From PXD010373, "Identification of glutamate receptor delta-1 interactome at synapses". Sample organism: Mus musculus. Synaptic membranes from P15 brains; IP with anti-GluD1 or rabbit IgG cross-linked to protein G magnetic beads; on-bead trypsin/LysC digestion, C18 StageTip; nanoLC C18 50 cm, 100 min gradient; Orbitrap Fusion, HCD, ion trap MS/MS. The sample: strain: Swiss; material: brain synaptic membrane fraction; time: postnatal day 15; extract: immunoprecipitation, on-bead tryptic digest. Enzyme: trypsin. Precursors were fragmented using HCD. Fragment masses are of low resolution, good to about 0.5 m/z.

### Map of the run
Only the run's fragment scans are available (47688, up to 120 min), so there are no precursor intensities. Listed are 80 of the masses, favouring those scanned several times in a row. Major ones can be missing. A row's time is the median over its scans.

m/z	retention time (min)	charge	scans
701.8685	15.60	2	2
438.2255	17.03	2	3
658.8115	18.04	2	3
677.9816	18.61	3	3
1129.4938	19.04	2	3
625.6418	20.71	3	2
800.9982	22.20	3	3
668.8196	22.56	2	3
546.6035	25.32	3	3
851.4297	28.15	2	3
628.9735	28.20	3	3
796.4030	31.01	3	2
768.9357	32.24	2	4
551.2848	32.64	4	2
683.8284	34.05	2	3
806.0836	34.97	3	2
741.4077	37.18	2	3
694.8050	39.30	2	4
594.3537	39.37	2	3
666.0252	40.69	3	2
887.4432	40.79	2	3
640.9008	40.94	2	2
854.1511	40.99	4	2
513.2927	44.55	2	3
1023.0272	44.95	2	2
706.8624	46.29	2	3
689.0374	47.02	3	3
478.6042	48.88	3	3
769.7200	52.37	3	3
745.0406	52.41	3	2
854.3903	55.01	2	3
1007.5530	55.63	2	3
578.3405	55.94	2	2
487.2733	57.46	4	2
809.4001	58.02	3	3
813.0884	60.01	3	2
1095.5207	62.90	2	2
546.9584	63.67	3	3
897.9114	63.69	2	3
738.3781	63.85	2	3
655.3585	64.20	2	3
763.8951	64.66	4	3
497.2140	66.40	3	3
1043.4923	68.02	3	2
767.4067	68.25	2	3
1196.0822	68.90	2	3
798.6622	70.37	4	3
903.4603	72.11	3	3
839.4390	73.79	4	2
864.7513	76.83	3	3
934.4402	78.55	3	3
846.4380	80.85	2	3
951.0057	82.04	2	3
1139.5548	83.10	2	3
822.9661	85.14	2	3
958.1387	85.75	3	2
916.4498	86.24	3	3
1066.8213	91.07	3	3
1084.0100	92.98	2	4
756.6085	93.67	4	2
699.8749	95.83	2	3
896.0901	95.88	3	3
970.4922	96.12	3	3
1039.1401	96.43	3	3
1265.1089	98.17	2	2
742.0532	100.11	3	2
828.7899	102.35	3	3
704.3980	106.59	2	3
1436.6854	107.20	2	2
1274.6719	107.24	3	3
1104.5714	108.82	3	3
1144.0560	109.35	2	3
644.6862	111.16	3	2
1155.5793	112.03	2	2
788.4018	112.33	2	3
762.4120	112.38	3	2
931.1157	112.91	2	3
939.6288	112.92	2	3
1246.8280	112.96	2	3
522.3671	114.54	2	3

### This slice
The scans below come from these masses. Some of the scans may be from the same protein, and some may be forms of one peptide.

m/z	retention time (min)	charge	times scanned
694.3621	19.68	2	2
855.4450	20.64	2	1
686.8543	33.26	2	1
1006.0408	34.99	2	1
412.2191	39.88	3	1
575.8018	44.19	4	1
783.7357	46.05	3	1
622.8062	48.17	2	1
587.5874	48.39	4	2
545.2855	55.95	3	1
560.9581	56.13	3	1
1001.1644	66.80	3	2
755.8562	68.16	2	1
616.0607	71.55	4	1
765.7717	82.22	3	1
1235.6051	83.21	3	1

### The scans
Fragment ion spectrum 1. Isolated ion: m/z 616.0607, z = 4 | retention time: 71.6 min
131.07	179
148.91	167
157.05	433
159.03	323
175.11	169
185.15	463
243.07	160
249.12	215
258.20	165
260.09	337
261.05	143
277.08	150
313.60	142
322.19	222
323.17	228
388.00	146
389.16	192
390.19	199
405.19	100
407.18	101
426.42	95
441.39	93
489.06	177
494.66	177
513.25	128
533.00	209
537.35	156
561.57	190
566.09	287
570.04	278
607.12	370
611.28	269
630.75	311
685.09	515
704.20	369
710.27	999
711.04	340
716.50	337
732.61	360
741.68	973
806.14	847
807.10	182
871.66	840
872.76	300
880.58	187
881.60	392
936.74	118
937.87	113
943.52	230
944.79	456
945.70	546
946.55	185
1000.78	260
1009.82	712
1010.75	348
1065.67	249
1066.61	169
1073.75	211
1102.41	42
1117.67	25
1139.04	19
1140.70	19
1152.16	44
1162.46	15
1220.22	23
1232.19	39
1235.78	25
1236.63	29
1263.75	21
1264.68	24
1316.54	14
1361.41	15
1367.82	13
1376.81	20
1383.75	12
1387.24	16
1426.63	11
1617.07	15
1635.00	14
Possible identities:
* LAMQEFMEINERLTELHTQK | 99%
Source protein: Serine/threonine-protein kinase MRCK alpha (Cdc42bpa, Q3UU96)
Annotation: 741.68 y12++ | 806.14 y13++ | 871.66 y14++ | 1009.82 y16++ | 685.09 y11++ | 185.15 b2 | 944.79 y15++ | 157.05 a2 | 716.50 y17+++ | 630.75 y15+++ | 1073.75 y17++ | 494.66 y12+++ | 258.20 y2-NH3 | 313.60 y5++ | 513.25 y4 | 426.42 b7++ or b4-H2O | 1236.63 y10-H2O

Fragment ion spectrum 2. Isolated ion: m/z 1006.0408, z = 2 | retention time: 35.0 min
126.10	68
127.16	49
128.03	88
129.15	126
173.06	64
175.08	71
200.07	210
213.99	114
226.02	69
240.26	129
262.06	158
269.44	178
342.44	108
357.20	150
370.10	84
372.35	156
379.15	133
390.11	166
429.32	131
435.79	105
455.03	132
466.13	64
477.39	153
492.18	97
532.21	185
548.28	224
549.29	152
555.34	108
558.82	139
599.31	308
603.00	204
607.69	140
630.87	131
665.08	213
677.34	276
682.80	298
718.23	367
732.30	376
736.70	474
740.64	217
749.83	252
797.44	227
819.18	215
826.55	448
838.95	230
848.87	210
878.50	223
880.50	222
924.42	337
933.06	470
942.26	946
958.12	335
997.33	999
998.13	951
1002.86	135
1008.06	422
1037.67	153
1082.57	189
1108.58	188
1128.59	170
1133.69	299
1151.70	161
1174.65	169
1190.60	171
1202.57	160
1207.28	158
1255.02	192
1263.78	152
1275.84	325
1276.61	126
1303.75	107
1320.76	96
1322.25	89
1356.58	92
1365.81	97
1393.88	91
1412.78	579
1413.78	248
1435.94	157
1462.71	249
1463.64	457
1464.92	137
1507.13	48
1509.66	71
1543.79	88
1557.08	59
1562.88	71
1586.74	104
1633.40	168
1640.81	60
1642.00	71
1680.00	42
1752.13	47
Possible identities:
* KELEVHTEALIAEASKDK | 99%
Source protein: Serine/threonine-protein kinase MRCK alpha (Cdc42bpa, Q3UU96)
Annotation: 997.33 p-H2O++ | 942.26 y17++ | 1412.78 y13 | 933.06 b17++ or y17-H2O++ | 1463.64 b13 | 732.30 b13++ | 1275.84 y12 | 599.31 b5 | 677.34 y6 | 1413.78 y13 M+1 | 548.28 y5 | 1174.65 y11 | 390.11 y3 | 262.06 y2 | 477.39 y4 | 1037.67 b9 | 1263.78 b11 | 129.15 y1-H2O | 1642.00 y15 M+1 | 1640.81 y15

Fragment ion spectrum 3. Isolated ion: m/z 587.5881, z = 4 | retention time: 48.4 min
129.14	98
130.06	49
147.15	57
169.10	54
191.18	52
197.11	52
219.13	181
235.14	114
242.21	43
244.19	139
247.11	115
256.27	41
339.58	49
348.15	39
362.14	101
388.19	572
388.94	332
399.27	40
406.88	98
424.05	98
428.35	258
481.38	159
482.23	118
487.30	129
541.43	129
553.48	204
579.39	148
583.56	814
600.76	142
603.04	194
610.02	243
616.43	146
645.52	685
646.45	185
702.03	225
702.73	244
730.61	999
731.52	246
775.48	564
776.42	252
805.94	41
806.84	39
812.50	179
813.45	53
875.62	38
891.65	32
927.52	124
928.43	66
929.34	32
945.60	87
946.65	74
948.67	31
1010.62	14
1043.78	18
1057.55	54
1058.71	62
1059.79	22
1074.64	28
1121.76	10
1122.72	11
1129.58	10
Possible identities:
* RVPVPTSHSGSLALGLPHLPSPK | 99%
Source protein: Coiled-coil domain-containing protein 28B (Ccdc28b, Q8CEG5)
Annotation: 730.61 b15++ | 583.56 p-H2O++++ | 645.52 b13++ | 388.19 y7++ | 775.48 y7 | 428.35 y4 | 776.42 y7 M+1 | 610.02 b12++ | 702.03 b14++ | 553.48 b11++ | 481.38 b9++ | 600.76 y18+++ or b12-H2O++ | 244.19 y2 | 541.43 y5 | 927.52 y9-H2O | 945.60 y9 | 928.43 y9-H2O M+1 | 1058.71 y10 | 147.15 y1 | 805.94 y16++ | 256.27 b2 | 948.67 y19++ | 1059.79 y10 M+1 | 1129.58 y11

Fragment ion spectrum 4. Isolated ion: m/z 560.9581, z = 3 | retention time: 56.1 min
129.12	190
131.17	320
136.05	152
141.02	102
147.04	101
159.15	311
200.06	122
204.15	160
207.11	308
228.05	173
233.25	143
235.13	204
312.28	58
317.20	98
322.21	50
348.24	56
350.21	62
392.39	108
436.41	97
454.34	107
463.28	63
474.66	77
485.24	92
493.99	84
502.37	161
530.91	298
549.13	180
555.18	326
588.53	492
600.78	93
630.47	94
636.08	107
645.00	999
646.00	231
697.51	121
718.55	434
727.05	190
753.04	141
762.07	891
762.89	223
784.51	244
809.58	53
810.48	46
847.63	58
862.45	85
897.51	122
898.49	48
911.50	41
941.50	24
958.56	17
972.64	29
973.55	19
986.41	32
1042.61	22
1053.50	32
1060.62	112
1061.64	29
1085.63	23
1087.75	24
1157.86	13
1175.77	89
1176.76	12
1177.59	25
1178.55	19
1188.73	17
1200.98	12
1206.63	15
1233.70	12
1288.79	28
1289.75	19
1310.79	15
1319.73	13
Possible identities:
* GTSFLDYLSDKHLGK | 99%
Source protein: Bridge-like lipid transfer protein family member 3B (Bltp3b, A2RSJ4)
Annotation: 645.00 y11++ | 762.07 y13++ | 588.53 y10++ | 718.55 y12++ | 555.18 p-H2O+++ | 131.17 a2 | 159.15 b2 | 530.91 y9++ | 784.51 y7 or b7 | 129.12 y1-H2O | 228.05 y4++ or b3-H2O | 204.15 y2 | 136.05 imm(Y) | 753.04 y13-H2O++ | 897.51 b8 or y8 | 697.51 y6 | 1060.62 y9 | 454.34 y4 | 636.08 y11-H2O++ | 147.04 y1 | 317.20 y3 | 436.41 y4-H2O | 1175.77 y10 | 1061.64 y9 M+1 | 1288.79 y11 | 1042.61 y9-H2O | 1289.75 y11 M+1 | 1176.76 y10 M+1

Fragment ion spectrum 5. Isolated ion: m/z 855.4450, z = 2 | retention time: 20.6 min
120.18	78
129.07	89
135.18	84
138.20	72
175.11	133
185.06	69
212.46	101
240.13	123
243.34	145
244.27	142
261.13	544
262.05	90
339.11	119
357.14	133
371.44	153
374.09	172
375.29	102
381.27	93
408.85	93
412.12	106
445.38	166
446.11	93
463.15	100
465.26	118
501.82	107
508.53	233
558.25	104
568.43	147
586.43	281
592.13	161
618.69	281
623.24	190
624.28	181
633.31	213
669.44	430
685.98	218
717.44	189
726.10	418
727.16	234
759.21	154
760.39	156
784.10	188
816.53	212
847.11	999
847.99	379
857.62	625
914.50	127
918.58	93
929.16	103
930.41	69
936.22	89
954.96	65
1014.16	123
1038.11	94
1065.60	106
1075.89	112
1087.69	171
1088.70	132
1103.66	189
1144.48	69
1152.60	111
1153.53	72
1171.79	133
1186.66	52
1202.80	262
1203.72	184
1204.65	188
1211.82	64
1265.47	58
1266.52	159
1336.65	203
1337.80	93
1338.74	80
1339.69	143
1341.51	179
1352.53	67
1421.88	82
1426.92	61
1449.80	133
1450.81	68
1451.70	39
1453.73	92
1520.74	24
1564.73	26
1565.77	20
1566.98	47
Possible identities:
* KELHDSEGQQLALNK | 99%
Source protein: Serine/threonine-protein kinase MRCK alpha (Cdc42bpa, Q3UU96)
Annotation: 261.13 y2 | 1202.80 y11 | 508.53 b4 | 1336.65 b12 | 623.24 b5 | 1203.72 y11 M+1 | 374.09 y3 | 1087.69 y10 | 445.38 y4 | 371.44 b3 | 1339.69 y12 | 1449.80 b13 | 357.14 y3-NH3 | 1088.70 y10 M+1 | 240.13 b2-H2O | 1152.60 b10 | 558.25 y5 | 1337.80 b12 M+1 | 129.07 y1-H2O | 1153.53 b10 M+1 | 1450.81 b13 M+1 | 1265.47 b11 | 1564.73 y14-NH3 | 1565.77 y14-NH3 M+1

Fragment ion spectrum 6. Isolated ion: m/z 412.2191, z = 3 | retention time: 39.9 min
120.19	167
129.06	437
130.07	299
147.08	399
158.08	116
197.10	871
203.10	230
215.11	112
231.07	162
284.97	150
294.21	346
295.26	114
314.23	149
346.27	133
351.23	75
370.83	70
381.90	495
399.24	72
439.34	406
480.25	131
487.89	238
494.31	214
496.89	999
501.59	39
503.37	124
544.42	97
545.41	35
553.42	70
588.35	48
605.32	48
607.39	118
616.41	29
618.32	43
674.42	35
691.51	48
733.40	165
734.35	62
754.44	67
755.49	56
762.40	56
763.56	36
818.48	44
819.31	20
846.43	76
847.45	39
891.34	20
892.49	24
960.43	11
Possible identities:
* ELDDAFRQIK | 99%
Source protein: Serine/threonine-protein kinase MRCK alpha (Cdc42bpa, Q3UU96)
Annotation: 496.89 y8++ | 381.90 y6++ | 129.06 y1-H2O | 439.34 y7++ | 147.08 y1 | 120.19 imm(F) | 346.27 y5++ or b6++ | 215.11 a2 | 544.42 y4 or b5 | 553.42 y9++ | 762.40 y6 | 674.42 y5-NH3

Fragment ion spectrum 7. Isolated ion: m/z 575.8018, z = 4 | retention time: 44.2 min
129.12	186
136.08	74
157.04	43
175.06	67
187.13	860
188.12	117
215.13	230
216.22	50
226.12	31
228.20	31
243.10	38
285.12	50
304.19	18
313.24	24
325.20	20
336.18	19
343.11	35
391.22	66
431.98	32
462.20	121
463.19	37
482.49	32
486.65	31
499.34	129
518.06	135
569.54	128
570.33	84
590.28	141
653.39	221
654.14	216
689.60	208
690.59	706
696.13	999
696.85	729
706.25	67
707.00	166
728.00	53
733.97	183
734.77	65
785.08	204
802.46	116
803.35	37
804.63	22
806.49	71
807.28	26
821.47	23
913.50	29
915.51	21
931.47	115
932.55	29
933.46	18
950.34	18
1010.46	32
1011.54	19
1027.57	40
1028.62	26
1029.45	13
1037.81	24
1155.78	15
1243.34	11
Possible identities:
* TLQQEREELNKELVQASER | 99%
Source protein: Serine/threonine-protein kinase MRCK alpha (Cdc42bpa, Q3UU96)
Annotation: 696.13 y17+++ | 187.13 a2 | 215.13 b2 | 653.39 y16+++ | 733.97 y18+++ | 590.28 y5 | 462.20 y4 | 802.46 y7 | 931.47 y8 | 806.49 b13++ | 175.06 y1 | 391.22 y3 | 157.04 y1-H2O | 803.35 y7 M+1 | 463.19 y4 M+1 | 343.11 b3 | 932.55 y8 M+1 | 913.50 y8-H2O | 915.51 y15++ | 325.20 b3-H2O | 304.19 y2

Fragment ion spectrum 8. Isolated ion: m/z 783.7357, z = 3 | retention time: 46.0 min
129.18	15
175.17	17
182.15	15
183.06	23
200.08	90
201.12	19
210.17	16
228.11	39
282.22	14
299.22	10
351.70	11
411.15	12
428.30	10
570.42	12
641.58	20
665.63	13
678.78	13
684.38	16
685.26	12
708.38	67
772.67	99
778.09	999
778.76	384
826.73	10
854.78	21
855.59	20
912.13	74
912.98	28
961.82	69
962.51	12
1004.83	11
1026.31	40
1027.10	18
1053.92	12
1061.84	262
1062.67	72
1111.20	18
Possible identities:
* QVAEVNHLEQQLEEANSVRR | 99%
Source protein: Serine/threonine-protein kinase MRCK alpha (Cdc42bpa, Q3UU96)
Annotation: 778.09 p-H2O+++ | 1061.84 y18++ | 200.08 a2 | 912.13 y15++ | 961.82 y16++ | 708.38 y18+++ | 1026.31 y17++ | 228.11 b2 | 854.78 y14++

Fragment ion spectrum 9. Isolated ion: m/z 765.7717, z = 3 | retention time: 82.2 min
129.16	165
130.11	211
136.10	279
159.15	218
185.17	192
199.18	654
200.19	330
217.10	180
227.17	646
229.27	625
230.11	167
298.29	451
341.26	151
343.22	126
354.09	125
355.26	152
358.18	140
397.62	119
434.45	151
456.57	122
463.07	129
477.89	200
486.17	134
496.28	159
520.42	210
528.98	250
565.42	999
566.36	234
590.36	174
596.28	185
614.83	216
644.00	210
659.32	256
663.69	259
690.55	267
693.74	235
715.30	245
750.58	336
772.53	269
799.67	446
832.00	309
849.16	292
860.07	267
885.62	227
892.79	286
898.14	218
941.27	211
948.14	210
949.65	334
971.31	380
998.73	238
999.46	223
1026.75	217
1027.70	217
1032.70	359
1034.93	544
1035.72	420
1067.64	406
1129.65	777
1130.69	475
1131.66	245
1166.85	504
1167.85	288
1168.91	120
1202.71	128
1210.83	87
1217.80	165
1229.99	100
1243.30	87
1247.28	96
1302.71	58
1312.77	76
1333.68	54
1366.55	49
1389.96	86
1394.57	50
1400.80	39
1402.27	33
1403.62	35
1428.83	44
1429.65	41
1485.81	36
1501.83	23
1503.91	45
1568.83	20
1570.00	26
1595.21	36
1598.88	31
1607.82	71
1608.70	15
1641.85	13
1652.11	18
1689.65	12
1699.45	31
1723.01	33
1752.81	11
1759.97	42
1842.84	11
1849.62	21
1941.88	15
Possible identities:
* LLQAISRDGIVPFLQVFGHGK | 99%
Source protein: Solute carrier family 12 member 5 (Slc12a5, Q91V14)
Annotation: 565.42 y10++ | 1129.65 y10 | 199.18 a2 | 227.17 b2 | 1034.93 y19++ | 1166.85 b11 | 1130.69 y10 M+1 | 1067.64 b10 | 971.31 y18++ | 1032.70 y9 | 949.65 b17++ | 1167.85 b11 M+1 | 772.53 y7 | 690.55 y19+++ | 885.62 y8 | 614.83 y11++ | 130.11 y1-NH3 | 477.89 b9++ | 129.16 y1-H2O | 355.26 b3 | 341.26 y3 | 1652.11 b15

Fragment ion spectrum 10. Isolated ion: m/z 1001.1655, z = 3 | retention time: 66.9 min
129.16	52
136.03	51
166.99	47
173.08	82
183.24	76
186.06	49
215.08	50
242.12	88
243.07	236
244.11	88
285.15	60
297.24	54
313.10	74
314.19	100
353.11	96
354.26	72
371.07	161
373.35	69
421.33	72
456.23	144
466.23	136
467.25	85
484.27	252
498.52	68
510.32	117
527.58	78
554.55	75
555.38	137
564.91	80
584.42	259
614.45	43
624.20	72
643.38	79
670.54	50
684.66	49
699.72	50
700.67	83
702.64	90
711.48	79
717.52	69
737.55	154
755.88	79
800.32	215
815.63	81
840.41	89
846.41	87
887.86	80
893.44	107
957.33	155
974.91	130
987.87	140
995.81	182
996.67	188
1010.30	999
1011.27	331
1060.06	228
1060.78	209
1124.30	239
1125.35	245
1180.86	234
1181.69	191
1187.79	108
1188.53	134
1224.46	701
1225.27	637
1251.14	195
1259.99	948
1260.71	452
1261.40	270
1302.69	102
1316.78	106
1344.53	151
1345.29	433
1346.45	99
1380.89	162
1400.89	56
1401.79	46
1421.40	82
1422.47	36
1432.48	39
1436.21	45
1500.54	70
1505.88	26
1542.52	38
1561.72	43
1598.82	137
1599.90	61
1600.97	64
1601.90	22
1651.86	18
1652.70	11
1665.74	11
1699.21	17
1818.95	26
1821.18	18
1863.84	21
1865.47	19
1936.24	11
Possible identities:
* GGQAGLASLEVPWHPGSAETQTQDQPALR | 99%
Source protein: Sesquipedalian-1 (Pheta1, Q8BH49)
Annotation: 1010.30 y18++ | 1259.99 y23++ | 1224.46 y22++ | 584.42 y5 | 484.27 b6 | 1124.30 y20++ | 243.07 b3 | 1180.86 y21++ | 800.32 y15++ | 371.07 b5 | 1344.53 y25++ | 456.23 y4 | 555.38 b7 | 1598.82 y15 | 466.23 b6-H2O | 314.19 b4 | 353.11 b5-H2O | 702.64 b14++ | 840.41 y23+++ | 624.20 b8-H2O | 1599.90 y15 M+1 | 297.24 b4-NH3 | 215.08 a3

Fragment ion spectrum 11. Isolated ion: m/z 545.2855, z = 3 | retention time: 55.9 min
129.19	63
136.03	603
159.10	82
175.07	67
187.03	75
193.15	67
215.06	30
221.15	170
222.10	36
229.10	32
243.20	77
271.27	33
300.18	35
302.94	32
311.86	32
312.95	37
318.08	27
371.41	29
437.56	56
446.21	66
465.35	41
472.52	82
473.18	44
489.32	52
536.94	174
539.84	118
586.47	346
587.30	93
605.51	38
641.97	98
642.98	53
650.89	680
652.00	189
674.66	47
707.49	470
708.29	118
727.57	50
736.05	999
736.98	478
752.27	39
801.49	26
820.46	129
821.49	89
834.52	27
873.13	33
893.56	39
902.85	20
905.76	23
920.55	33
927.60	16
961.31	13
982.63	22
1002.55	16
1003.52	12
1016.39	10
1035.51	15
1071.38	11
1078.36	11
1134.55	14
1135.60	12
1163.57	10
Possible identities:
* YGLEVQALRDQWR | 99%
Source protein: Sesquipedalian-1 (Pheta1, Q8BH49)
Annotation: 736.05 y12++ | 650.89 y10++ | 136.03 imm(Y) | 707.49 y11++ | 586.47 y9++ | 536.94 y8++ | 221.15 b2 | 641.97 y10-H2O++ | 159.10 imm(W) | 175.07 y1 | 193.15 a2 | 489.32 y3

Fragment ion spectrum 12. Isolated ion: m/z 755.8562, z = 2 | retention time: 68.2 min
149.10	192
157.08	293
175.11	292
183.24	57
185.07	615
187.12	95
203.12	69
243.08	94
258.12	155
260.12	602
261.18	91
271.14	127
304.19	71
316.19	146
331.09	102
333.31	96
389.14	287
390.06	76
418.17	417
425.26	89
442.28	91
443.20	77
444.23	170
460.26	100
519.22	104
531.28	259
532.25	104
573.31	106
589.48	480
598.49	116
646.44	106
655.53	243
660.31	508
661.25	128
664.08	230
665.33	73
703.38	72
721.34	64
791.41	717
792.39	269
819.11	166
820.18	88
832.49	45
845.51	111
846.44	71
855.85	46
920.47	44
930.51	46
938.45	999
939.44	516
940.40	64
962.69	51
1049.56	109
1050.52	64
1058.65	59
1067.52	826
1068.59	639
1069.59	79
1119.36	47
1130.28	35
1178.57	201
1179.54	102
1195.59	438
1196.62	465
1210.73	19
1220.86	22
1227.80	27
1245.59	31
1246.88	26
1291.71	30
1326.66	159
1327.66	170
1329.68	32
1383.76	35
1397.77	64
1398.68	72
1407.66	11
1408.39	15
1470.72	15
Possible identities:
* LAMQEFMEINER | 99%
Source protein: Serine/threonine-protein kinase MRCK alpha (Cdc42bpa, Q3UU96)
Annotation: 938.45 y7 | 1067.52 y8 | 791.41 y6 | 1068.59 y8 M+1 | 185.07 b2 | 939.44 y7 M+1 | 660.31 y5 | 589.48 y9-H2O++ | 1195.59 y9 | 418.17 y3 | 157.08 a2 or y1-H2O | 175.11 y1 | 792.39 y6 M+1 | 531.28 y4 | 664.08 y10++ | 1178.57 y9-NH3 | 444.23 b4 | 1326.66 y10 | 316.19 b3 | 661.25 y5 M+1 | 598.49 y9++ | 1049.56 y8-H2O | 573.31 b5 | 532.25 y4 M+1 | 1179.54 y9-NH3 M+1 | 703.38 b6-NH3 | 304.19 y2 | 1397.77 y11 | 920.47 y7-H2O

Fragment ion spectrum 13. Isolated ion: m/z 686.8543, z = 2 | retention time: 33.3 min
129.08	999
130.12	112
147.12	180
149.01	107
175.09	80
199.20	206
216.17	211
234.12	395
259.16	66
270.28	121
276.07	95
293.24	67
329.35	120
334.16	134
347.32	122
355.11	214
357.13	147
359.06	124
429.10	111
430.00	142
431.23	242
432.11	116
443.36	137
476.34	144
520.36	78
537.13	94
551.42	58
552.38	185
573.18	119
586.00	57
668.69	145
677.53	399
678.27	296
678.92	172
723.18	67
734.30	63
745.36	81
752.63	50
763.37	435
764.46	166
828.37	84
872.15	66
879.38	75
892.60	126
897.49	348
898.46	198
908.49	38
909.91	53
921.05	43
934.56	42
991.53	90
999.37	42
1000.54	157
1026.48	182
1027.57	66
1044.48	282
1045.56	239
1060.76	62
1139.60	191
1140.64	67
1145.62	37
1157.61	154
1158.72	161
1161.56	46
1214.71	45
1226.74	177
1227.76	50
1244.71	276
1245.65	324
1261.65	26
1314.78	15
Possible identities:
* KSIFYEEEISK | 99%
Source protein: Serine/threonine-protein kinase MRCK alpha (Cdc42bpa, Q3UU96)
Annotation: 129.08 y1-H2O | 677.53 p-H2O++ | 234.12 y2 | 897.49 y7 | 1044.48 y8 | 1244.71 y10 | 216.17 b2 | 199.20 b2-NH3 | 898.46 y7 M+1 | 1139.60 b9 | 1026.48 b8 | 147.12 y1 | 1157.61 y9 | 476.34 y4 or b4 | 347.32 y3 | 329.35 b3 | 734.30 y6

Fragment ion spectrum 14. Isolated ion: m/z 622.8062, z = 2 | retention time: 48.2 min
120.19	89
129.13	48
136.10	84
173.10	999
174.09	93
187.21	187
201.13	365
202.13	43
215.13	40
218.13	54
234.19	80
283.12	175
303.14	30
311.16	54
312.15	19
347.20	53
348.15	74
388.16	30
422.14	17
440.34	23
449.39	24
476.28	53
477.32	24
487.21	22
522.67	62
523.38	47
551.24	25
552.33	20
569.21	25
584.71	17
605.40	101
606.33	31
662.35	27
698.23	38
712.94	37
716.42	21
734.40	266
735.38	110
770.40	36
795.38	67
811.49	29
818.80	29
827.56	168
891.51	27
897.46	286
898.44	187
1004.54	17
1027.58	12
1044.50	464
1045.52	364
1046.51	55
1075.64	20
Against scan 13, this peptide measures about 128.10 Da lighter. Recurring here: that scan's y2, y3, y6, y7 and y8. Moved by the same mass: scan 13's b3 to 201.13 (b2 here), b8 to 898.44 (b7 here).
Possible identities:
* SIFYEEEISK | 99%
Source protein: Serine/threonine-protein kinase MRCK alpha (Cdc42bpa, Q3UU96)
Annotation: 173.10 a2 | 1044.50 y8 | 201.13 b2 | 1045.52 y8 M+1 | 897.46 y7 | 734.40 y6 | 898.44 b7 | 735.38 y6 M+1 | 605.40 y5 | 120.19 imm(F) | 136.10 imm(Y) | 234.19 y2 | 348.15 b3 | 476.28 y4 | 347.20 y3 | 129.13 y1-H2O | 606.33 y5 M+1 | 303.14 y5++ | 449.39 y7++ | 716.42 y6-H2O | 1027.58 y8-NH3

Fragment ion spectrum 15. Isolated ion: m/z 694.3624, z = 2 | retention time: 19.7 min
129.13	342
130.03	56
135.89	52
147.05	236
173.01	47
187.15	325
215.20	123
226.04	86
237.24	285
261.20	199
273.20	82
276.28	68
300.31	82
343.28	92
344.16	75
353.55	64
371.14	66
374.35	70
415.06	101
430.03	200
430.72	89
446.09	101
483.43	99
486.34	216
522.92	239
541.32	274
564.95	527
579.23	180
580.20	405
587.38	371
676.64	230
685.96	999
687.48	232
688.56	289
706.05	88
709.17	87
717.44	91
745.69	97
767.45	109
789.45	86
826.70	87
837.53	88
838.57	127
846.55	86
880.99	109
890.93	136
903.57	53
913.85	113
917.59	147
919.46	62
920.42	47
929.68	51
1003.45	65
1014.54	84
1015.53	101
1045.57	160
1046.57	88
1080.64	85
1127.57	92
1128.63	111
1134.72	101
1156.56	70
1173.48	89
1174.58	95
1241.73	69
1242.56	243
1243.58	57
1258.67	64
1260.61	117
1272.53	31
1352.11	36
Possible identities:
* TLQQEREELNK | 99%
Source protein: Serine/threonine-protein kinase MRCK alpha (Cdc42bpa, Q3UU96)
Annotation: 587.38 y9++ | 129.13 y1-H2O | 187.15 a2 | 147.05 y1 | 486.34 y4-NH3 | 261.20 y2 | 1045.57 y8 | 917.59 y7 | 215.20 b2 | 343.28 b3 | 1127.57 b9 | 1173.48 y9 | 1046.57 y8 M+1 | 1014.54 b8 | 1156.56 y9-NH3 | 374.35 y3 | 1241.73 b10

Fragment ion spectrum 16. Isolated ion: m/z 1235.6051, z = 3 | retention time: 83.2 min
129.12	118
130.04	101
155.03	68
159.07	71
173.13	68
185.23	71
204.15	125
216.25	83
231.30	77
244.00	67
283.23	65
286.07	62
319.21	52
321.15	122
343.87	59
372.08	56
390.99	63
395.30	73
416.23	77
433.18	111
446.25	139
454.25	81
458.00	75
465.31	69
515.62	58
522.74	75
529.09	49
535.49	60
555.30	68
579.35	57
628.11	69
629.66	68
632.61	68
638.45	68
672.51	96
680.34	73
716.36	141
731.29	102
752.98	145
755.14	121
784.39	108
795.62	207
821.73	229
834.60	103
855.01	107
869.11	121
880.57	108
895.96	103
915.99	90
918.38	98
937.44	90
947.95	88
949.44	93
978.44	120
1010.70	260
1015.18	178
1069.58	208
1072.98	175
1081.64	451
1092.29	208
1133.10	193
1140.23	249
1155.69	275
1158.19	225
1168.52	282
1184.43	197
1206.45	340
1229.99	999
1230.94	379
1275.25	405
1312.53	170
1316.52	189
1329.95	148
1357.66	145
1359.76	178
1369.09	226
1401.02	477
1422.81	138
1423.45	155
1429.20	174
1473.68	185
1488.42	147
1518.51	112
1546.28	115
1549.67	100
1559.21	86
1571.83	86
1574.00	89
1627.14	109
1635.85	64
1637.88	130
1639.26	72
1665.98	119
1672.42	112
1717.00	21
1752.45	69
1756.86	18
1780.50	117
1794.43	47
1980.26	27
Possible identities:
* RSASQVSLDTLSLDSMVLEEQAESDGSDSHVLLGK as its M+1 isotope | 98%
Source protein: Bridge-like lipid transfer protein family member 3B (Bltp3b, A2RSJ4)
Annotation: 1229.99 y23++ | 1081.64 b20++ | 1092.29 b31+++ | 1473.68 b14 | 1429.20 y27-H2O++ | 1329.95 y25++ | 716.36 b7 | 1637.88 b31++ | 204.15 y2 | 129.12 a1 or y1-H2O | 895.96 b17++ | 672.51 y13++ | 937.44 y9-H2O | 159.07 y3++ | 244.00 b2

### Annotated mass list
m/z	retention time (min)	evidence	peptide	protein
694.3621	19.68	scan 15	TLQQEREELNK	Cdc42bpa
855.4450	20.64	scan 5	KELHDSEGQQLALNK	Cdc42bpa
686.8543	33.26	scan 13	KSIFYEEEISK	Cdc42bpa
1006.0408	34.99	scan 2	KELEVHTEALIAEASKDK	Cdc42bpa
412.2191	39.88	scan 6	ELDDAFRQIK	Cdc42bpa
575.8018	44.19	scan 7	TLQQEREELNKELVQASER	Cdc42bpa
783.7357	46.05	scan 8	QVAEVNHLEQQLEEANSVRR	Cdc42bpa
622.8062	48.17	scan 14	SIFYEEEISK	Cdc42bpa
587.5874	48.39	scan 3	RVPVPTSHSGSLALGLPHLPSPK	Ccdc28b
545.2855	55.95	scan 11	YGLEVQALRDQWR	Pheta1
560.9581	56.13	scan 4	GTSFLDYLSDKHLGK	Bltp3b
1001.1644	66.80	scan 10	GGQAGLASLEVPWHPGSAETQTQDQPALR	Pheta1
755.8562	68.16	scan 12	LAMQEFMEINER	Cdc42bpa
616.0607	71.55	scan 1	LAMQEFMEINERLTELHTQK	Cdc42bpa
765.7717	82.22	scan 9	LLQAISRDGIVPFLQVFGHGK	Slc12a5
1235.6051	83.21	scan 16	RSASQVSLDTLSLDSMVLEEQAESDGSDSHVLLGK as its M+1 isotope	Bltp3b

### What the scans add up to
- Scans 1, 2, 5, 6, 7, 8, 12, 13, 14 and 15: 10 peptides of Serine/threonine-protein kinase MRCK alpha (Cdc42bpa, Q3UU96). These scans cover residues 502-531, 539-557, 574-593, 629-646, 696-706 and 720-734 of its 1719 residues.
- Scans 4 and 16: 2 peptides of Bridge-like lipid transfer protein family member 3B (Bltp3b, A2RSJ4). These scans cover residues 959-973 and 1105-1139 of its 1457 residues.
- Scans 10 and 11: 2 peptides of Sesquipedalian-1 (Pheta1, Q8BH49). These scans cover residues 199-240 of its 266 residues.